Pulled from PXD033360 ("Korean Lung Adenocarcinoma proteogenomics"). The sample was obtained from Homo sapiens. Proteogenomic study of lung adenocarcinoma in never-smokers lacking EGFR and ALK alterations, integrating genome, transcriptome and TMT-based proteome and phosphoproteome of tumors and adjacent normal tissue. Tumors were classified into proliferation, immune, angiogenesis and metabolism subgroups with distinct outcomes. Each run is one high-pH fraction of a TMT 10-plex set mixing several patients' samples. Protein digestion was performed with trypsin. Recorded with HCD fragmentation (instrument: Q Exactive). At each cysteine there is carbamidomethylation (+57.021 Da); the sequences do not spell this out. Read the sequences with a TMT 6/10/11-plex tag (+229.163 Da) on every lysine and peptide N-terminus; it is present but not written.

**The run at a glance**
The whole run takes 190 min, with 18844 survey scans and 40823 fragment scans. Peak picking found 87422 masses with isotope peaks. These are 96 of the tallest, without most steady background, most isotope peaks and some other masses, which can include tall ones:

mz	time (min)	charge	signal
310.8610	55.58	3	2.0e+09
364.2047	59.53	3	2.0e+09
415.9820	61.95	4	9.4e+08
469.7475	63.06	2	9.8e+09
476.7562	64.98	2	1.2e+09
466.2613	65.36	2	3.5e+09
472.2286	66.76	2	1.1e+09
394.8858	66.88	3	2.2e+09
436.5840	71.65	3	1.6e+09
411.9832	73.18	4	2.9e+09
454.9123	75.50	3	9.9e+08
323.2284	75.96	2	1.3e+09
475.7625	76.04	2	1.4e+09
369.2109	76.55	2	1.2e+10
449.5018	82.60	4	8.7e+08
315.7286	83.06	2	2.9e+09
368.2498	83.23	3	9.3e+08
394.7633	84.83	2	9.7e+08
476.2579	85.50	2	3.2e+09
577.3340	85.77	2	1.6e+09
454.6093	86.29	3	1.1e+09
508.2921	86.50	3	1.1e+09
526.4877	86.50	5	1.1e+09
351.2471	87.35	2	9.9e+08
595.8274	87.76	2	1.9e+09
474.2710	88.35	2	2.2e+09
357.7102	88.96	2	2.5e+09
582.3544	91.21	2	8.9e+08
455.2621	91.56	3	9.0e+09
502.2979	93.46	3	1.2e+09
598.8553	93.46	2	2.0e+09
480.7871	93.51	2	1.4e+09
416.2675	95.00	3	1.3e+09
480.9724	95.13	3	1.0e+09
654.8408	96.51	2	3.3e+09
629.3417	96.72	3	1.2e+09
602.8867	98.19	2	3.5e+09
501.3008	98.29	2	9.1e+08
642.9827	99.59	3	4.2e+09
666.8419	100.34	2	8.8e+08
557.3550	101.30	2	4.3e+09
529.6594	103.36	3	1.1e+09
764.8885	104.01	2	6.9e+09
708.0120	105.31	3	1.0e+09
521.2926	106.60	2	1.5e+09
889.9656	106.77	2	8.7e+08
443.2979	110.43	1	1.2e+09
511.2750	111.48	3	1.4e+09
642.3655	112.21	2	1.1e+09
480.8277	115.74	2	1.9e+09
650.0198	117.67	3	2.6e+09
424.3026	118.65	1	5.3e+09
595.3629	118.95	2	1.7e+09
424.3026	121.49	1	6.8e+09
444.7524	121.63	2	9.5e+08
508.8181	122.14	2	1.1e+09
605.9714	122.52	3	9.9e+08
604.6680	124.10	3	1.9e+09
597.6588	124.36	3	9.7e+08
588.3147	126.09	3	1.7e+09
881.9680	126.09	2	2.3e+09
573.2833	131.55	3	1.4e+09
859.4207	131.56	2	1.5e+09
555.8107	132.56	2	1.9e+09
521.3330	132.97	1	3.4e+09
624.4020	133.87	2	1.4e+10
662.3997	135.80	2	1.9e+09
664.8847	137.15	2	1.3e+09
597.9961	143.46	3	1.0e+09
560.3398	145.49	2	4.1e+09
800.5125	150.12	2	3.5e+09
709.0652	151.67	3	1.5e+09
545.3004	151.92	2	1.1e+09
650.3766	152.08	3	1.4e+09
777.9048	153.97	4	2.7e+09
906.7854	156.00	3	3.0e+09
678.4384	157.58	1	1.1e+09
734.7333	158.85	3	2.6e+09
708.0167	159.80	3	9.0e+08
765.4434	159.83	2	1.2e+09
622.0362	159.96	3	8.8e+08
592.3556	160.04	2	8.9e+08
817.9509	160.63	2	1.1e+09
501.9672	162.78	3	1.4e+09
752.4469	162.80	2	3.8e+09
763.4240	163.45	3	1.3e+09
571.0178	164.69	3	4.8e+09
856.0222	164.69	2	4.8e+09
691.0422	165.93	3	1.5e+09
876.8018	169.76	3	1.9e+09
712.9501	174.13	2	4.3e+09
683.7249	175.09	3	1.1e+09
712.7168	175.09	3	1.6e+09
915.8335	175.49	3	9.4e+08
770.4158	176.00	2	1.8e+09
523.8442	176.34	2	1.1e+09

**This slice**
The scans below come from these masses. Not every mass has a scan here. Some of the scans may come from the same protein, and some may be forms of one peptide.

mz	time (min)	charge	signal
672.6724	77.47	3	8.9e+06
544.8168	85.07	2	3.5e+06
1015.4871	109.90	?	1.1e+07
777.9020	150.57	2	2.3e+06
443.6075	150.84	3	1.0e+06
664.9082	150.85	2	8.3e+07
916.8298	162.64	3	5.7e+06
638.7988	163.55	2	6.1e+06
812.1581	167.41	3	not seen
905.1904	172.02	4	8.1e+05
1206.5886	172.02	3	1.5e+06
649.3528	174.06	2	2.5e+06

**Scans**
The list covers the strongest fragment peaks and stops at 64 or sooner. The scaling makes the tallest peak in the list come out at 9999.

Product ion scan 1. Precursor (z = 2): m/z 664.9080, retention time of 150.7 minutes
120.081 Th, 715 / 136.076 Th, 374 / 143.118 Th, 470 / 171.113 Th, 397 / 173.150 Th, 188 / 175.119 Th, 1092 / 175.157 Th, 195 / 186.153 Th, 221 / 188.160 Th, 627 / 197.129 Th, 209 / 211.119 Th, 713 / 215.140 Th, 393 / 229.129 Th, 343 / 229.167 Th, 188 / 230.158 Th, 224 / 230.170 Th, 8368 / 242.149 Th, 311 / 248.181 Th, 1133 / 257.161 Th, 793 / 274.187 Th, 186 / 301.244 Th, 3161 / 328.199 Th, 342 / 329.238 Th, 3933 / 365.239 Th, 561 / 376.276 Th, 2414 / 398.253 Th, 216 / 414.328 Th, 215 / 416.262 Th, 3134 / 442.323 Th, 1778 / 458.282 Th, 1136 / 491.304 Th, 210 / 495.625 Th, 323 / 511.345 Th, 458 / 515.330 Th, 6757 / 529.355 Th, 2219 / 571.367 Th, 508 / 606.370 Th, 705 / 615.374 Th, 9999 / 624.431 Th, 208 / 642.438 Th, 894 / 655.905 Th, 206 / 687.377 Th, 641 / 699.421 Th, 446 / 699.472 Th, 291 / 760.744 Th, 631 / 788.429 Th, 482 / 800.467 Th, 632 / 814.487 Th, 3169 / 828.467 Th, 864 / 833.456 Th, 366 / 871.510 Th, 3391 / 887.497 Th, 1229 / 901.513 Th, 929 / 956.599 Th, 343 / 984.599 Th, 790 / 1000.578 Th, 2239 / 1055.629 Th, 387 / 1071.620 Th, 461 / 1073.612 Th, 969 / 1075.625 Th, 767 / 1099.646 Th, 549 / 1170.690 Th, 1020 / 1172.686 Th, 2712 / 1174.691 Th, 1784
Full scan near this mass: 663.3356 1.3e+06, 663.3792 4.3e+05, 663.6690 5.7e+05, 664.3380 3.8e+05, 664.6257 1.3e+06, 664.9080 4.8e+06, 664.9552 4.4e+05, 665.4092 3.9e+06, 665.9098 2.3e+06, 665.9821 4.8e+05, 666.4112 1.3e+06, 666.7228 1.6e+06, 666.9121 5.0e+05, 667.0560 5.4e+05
Explained peaks: y2 274.187, y5 515.330, y7 687.377, y8 800.467, y9 887.497, y10 1000.578, b1 329.238, b2 442.323, b3 529.355, b4 642.438, b6 814.487, b7 871.510, b8 984.599, b9 1055.629, b10²⁺ 606.370, y2-NH3 257.161, y3-NH3 328.199, b3-H2O 511.345, b4-H2O 624.431, a1 301.244, a2 414.328, a8 956.599, precursor-H2O²⁺ 655.905, int IG-CO 143.118, int IG 171.113, int GIA 242.149, int GIAR 398.253, cleaved tag 230.170
Putative peptide: VLSIGDGIARV
Confidence: 99%
From: ATP synthase F(1) complex subunit alpha, mitochondrial (ATP5F1A, P25705)

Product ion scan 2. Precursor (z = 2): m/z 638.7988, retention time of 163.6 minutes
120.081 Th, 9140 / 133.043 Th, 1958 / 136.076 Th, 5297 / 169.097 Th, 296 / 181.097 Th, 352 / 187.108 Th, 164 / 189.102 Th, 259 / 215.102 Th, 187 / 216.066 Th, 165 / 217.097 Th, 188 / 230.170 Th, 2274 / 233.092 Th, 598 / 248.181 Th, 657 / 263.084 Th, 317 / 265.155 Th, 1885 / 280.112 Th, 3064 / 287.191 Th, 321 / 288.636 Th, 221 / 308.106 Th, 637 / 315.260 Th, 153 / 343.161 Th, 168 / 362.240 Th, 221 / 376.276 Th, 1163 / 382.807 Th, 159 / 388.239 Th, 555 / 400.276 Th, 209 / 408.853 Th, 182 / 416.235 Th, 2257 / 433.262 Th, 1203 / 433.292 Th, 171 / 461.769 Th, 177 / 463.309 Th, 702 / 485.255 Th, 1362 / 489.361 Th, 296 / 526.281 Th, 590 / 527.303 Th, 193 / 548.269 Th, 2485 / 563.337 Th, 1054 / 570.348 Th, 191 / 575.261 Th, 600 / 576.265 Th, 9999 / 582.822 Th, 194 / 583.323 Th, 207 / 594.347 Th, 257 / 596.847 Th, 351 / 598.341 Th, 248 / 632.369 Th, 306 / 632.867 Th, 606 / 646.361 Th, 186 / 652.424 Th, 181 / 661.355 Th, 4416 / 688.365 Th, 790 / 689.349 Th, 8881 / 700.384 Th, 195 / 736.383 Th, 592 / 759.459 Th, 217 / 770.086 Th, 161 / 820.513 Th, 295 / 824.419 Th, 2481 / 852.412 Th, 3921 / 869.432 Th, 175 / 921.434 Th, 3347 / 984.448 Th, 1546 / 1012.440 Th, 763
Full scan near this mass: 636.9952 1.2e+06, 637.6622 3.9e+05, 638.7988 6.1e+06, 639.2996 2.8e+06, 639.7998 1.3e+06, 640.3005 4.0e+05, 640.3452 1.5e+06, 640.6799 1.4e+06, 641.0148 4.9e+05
Explained peaks: y2 265.155, b1 287.191, b2 416.235, b3 576.265, b4 689.349, b5 852.412, b6 1012.440, a2 388.239, a3 548.269, a4 661.355, a5 824.419, a6 984.448, int CF-CO 280.112, int CF 308.106, imm. F 120.081, imm. C(cam) 133.043, imm. Y 136.076, cleaved tag 230.170
Putative peptide: GECLYCFV
Confidence: 95%
From: Acetyl-coenzyme A synthetase, cytoplasmic (ACSS2, Q9NR19)

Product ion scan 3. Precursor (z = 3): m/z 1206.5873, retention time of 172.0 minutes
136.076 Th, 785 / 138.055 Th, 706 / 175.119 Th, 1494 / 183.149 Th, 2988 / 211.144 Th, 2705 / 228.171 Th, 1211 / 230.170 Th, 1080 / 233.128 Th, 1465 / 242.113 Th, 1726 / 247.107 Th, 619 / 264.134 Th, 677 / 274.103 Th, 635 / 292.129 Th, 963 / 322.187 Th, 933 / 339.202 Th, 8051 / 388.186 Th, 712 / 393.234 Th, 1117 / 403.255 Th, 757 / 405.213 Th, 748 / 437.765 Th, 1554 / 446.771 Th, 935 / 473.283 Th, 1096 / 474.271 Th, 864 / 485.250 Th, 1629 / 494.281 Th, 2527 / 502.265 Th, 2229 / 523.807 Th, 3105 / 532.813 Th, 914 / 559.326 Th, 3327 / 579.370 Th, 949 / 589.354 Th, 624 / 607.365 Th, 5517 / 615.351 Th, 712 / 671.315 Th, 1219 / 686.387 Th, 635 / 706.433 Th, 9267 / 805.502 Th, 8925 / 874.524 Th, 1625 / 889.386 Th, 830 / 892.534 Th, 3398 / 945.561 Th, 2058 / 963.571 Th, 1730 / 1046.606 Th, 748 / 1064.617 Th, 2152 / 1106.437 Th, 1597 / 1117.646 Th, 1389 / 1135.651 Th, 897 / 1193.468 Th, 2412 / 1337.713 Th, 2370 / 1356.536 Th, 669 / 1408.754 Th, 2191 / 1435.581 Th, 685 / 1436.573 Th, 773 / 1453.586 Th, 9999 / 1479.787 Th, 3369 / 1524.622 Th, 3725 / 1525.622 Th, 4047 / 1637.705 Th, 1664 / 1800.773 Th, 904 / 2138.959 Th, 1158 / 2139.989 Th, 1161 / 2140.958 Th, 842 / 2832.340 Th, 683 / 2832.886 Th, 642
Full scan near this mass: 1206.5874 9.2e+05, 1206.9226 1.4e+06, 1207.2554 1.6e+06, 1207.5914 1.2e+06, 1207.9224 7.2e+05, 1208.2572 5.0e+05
Explained peaks: y1 175.119, y2 322.187, y3 485.250, y5 671.315, y7 889.386, y9 1106.437, y10 1193.468, y11 1356.536, y12 1453.586, y13 1524.622, y14 1637.705, y15 1800.773, y18 2138.959, b1 393.234, b2 494.281, b3 607.365, b4 706.433, b5 805.502, b6 892.534, b7 963.571, b8 1064.617, b9 1135.651, b11 1337.713, b12 1408.754, b13 1479.787, y12-H2O 1435.581, y12-NH3 1436.573, b3-H2O 589.354, b6-H2O 874.524, b7-H2O 945.561, b8-H2O 1046.606, b9-H2O 1117.646, a3 579.370, int PL-CO 183.149, int PL 211.144, int QY-CO 264.134, int ASD 274.103, int QY 292.129, int PLQ 339.202, int LQY 405.213, int PLQY 502.265, int PLQYL 615.351, int PLQYLA 686.387, imm. Y 136.076, cleaved tag 230.170, y13 isotope 1525.622
Putative peptide: YTIVVSATASDAAPLQYLAPYSGCSMGEYFR
Confidence: 99%
From: ATP synthase F(1) complex subunit alpha, mitochondrial (ATP5F1A, P25705)

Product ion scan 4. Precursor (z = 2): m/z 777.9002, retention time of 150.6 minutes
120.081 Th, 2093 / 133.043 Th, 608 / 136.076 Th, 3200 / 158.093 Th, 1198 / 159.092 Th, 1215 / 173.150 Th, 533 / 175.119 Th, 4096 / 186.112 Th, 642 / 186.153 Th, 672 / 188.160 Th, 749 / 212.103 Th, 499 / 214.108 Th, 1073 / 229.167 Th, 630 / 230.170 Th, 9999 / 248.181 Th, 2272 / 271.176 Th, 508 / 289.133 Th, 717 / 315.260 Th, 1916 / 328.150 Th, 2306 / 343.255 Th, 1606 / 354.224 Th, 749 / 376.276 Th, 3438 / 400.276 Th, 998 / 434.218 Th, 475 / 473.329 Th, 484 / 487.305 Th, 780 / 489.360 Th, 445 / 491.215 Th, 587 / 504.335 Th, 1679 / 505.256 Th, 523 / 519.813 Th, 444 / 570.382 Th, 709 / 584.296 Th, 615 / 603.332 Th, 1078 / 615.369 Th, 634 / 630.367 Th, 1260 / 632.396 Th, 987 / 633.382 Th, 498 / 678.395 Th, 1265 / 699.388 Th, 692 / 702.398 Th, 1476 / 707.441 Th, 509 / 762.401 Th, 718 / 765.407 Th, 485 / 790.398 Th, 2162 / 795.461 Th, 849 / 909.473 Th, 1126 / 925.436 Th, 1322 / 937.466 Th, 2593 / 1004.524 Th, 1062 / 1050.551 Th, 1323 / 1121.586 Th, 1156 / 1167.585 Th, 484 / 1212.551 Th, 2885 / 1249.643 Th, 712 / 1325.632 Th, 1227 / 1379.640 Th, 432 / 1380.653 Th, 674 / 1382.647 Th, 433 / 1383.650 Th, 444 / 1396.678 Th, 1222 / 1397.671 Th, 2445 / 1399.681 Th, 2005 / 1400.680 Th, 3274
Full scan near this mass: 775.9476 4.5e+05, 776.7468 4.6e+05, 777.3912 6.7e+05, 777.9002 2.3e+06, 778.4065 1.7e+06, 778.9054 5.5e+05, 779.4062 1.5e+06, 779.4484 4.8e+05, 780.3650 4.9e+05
Explained peaks: y1 175.119, y3 434.218, y4 505.256, y6 765.407, y7 925.436, y10 1212.551, b1 343.255, b2 400.276, b4 630.367, b5 790.398, b6 937.466, b7 1050.551, b8 1121.586, b9 1249.643, y1-NH3 158.093, y2-NH3 289.133, a1 315.260, a3 473.329, a5 762.401, a6 909.473, imm. F 120.081, imm. C(cam) 133.043, cleaved tag 230.170
Putative peptide: LGTECFLAQMR
Confidence: 99%
From: Centromere/kinetochore protein zw10 homolog (ZW10, O43264)

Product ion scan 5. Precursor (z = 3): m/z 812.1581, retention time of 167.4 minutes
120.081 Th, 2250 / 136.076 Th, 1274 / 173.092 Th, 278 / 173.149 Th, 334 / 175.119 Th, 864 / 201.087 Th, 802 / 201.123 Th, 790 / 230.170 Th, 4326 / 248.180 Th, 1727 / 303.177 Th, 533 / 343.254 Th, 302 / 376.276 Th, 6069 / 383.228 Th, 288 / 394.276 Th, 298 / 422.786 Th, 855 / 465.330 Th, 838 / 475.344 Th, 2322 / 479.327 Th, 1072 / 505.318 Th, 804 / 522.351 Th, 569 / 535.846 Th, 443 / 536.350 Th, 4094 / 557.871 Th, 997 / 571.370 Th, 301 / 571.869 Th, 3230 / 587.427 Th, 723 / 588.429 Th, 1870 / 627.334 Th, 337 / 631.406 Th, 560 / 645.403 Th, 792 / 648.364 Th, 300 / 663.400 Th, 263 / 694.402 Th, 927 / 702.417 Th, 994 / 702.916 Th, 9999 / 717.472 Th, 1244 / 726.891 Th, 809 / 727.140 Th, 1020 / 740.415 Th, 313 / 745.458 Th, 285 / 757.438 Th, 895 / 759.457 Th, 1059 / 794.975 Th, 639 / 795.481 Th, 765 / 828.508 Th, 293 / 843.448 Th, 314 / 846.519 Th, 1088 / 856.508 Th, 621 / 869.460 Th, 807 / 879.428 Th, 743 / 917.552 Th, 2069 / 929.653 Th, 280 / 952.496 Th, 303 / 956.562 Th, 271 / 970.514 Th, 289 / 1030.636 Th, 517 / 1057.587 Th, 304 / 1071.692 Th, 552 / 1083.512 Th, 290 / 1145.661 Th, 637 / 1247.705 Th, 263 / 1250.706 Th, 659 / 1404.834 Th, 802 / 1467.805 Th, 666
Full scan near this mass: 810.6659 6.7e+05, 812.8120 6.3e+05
Explained peaks: y1 376.276, y2 475.344, y3 588.429, y4 717.472, y5 846.519, y6 917.552, y7 1030.636, y8 1145.661, b1 587.427, b3²⁺ 394.276, b4²⁺ 422.786, b5²⁺ 479.327, b6 1071.692, b6²⁺ 536.350, b7²⁺ 571.869, b8²⁺ 645.403, b9 1404.834, b9²⁺ 702.916, b10²⁺ 759.457, b11²⁺ 794.975, y5-H2O 828.508, b9-NH3²⁺ 694.402, int AE-CO 173.092, int AE 201.087, int LS 201.123, imm. F 120.081, cleaved tag 230.170, b11²⁺ isotope 795.481
Putative peptide: KLSGLNAFDIAEELVK
Confidence: 99%
From: Methyl-CpG-binding domain protein 3 (MBD3, O95983)

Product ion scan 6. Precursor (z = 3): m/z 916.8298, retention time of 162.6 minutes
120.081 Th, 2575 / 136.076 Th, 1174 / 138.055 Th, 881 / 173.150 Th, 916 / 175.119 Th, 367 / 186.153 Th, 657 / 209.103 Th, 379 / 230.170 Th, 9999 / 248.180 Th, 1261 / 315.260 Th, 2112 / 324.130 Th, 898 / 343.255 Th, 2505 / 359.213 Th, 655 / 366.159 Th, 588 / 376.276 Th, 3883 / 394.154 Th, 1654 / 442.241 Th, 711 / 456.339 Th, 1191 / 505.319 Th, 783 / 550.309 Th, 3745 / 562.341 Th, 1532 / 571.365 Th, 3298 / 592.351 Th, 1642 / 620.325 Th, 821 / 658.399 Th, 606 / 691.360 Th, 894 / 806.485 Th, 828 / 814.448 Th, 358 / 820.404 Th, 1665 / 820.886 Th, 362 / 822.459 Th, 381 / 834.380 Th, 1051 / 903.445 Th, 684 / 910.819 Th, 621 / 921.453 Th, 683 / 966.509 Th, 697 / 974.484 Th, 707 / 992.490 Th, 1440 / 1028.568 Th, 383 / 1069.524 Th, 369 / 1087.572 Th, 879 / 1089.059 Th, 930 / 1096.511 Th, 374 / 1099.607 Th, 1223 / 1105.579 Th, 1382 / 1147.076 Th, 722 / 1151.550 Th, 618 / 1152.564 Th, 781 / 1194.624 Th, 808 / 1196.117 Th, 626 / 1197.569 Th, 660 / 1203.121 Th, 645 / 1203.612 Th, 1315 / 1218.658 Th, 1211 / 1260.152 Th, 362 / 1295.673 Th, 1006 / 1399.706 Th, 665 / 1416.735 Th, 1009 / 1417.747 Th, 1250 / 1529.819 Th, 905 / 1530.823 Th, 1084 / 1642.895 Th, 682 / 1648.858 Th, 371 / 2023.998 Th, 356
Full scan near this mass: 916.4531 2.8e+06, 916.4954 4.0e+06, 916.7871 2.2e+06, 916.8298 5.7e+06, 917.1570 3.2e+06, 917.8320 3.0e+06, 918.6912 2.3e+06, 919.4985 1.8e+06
Explained peaks: y1 376.276, y2 505.319, y3 562.341, y6 1028.568, y7 1099.607, y7²⁺ 550.309, y10 1416.735, y11 1529.819, y12 1642.895, y17²⁺ 1089.059, y19²⁺ 1203.121, b1 343.255, b2 456.339, b3 571.365, b4 658.399, b7 992.490, b8 1105.579, b9 1218.658, b13 1648.858, y10-NH3 1399.706, b7-H2O 974.484, b8-H2O 1087.572, a1 315.260, precursor-NH3³⁺ 910.819, imm. F 120.081, imm. Y 136.076, cleaved tag 230.170, y19²⁺ isotope 1203.612, y10 isotope 1417.747, y11 isotope 1530.823
Putative peptide: ILDSSCSLLITTDAFYRGEK as its M+1 isotope
Confidence: 99%
From: Acetyl-coenzyme A synthetase, cytoplasmic (ACSS2, Q9NR19)

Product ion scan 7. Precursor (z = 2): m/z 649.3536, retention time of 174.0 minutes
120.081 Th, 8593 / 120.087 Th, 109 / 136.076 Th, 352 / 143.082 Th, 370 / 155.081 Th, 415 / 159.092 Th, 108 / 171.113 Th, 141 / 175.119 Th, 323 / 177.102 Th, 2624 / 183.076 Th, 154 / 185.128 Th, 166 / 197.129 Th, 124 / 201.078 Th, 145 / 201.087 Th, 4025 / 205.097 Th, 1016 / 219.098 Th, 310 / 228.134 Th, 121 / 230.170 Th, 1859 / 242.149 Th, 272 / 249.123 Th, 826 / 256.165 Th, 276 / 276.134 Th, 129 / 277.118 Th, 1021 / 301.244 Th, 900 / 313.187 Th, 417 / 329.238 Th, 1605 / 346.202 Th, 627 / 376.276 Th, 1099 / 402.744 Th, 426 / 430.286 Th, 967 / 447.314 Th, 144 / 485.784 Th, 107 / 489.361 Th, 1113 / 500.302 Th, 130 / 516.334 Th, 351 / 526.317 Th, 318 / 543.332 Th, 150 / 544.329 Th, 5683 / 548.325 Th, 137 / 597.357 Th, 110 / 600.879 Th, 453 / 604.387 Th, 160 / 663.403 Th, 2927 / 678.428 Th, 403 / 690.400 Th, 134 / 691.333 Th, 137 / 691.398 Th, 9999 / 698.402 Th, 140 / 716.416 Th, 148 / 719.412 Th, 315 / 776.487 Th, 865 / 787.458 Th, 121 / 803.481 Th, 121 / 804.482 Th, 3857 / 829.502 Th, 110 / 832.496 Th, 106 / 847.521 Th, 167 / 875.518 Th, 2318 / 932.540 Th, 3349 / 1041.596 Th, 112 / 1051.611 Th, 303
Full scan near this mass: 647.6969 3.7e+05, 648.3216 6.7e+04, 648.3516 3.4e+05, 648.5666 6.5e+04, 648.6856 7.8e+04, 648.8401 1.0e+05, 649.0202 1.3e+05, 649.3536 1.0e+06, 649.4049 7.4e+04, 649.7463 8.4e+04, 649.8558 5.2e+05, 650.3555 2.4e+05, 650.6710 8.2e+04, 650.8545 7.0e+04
Explained peaks: y2 219.098, b1 329.238, b2 430.286, b3 544.329, b4 691.398, b5 804.482, b6 875.518, b7 932.540, y2-H2O 201.087, b3-H2O 526.317, b5-NH3 787.458, a1 301.244, a3 516.334, a4 663.403, a5 776.487, a6 847.521, int GF-CO 177.102, int LA 185.128, int GF 205.097, int LAG 242.149, int FE-CO 249.123, int AGF 276.134, int FE 277.118, imm. F 120.081, cleaved tag 230.170
Putative peptide: VTNFLAGFEA
Confidence: 99%
From: ATP synthase F(1) complex subunit alpha, mitochondrial (ATP5F1A, P25705)

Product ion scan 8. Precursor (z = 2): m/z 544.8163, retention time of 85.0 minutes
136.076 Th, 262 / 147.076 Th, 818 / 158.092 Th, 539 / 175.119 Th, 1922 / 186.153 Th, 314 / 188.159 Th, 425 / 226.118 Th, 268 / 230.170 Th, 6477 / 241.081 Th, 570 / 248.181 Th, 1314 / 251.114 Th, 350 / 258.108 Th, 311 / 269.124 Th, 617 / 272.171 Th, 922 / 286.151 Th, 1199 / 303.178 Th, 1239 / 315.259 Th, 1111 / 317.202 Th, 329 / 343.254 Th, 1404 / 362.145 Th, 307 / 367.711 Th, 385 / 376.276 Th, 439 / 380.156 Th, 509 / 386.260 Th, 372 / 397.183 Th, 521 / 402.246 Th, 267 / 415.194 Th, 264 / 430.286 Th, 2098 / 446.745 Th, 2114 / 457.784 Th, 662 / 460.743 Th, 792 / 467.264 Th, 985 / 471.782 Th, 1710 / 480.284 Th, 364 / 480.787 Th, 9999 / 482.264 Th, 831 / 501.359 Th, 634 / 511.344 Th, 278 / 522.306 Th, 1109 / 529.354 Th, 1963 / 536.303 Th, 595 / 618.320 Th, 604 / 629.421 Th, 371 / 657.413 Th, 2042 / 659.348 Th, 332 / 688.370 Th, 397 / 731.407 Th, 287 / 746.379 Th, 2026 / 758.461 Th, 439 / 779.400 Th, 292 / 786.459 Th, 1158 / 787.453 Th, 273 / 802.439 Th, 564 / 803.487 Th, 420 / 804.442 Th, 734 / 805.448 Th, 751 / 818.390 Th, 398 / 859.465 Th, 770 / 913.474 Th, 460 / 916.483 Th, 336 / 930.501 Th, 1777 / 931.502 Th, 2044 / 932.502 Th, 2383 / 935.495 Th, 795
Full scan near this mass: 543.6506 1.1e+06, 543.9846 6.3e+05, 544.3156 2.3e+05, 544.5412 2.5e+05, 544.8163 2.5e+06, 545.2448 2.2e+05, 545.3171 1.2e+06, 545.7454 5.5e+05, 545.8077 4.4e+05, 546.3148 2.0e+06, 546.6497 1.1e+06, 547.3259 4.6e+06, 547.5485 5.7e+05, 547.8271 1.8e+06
Explained peaks: y1 147.076, y2 303.178, y5 659.348, y6 746.379, b1 343.254, b2 430.286, b3 529.354, b4 657.413, b5 786.459, b6²⁺ 471.782, y2-NH3 286.151, y3-NH3 415.194, b3-H2O 511.344, a1 315.259, a3 501.359, a4 629.421, a5 758.461, precursor-NH3²⁺ 536.303, cleaved tag 230.170
Putative peptide: ISVQERQ
Confidence: 95%
From: Tumor necrosis factor receptor superfamily member 5 (CD40, P25942)

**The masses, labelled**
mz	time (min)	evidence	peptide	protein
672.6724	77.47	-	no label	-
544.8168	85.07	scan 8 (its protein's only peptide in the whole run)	ISVQERQ	CD40 (rests on one peptide)
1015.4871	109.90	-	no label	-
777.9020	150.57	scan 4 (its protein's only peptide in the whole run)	LGTECFLAQMR	ZW10 (rests on one peptide)
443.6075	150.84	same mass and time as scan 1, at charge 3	VLSIGDGIARV	ATP5F1A
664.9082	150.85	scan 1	VLSIGDGIARV	ATP5F1A
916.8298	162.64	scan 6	ILDSSCSLLITTDAFYRGEK as its M+1 isotope	ACSS2
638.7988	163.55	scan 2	GECLYCFV	ACSS2
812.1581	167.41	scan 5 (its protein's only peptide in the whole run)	KLSGLNAFDIAEELVK	MBD3 (rests on one peptide)
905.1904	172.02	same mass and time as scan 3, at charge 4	YTIVVSATASDAAPLQYLAPYSGCSMGEYFR	ATP5F1A
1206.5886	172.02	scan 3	YTIVVSATASDAAPLQYLAPYSGCSMGEYFR	ATP5F1A
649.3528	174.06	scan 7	VTNFLAGFEA	ATP5F1A

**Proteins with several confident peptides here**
- Scans 1, 3 and 7: 3 peptides of ATP synthase F(1) complex subunit alpha, mitochondrial (ATP5F1A, P25705). These scans cover residues 74-84, 271-301 and 544-553 of its 553 residues.
- Scans 2 and 6: 2 peptides of Acetyl-coenzyme A synthetase, cytoplasmic (ACSS2, Q9NR19). These scans cover residues 203-222 and 608-615 of its 701 residues.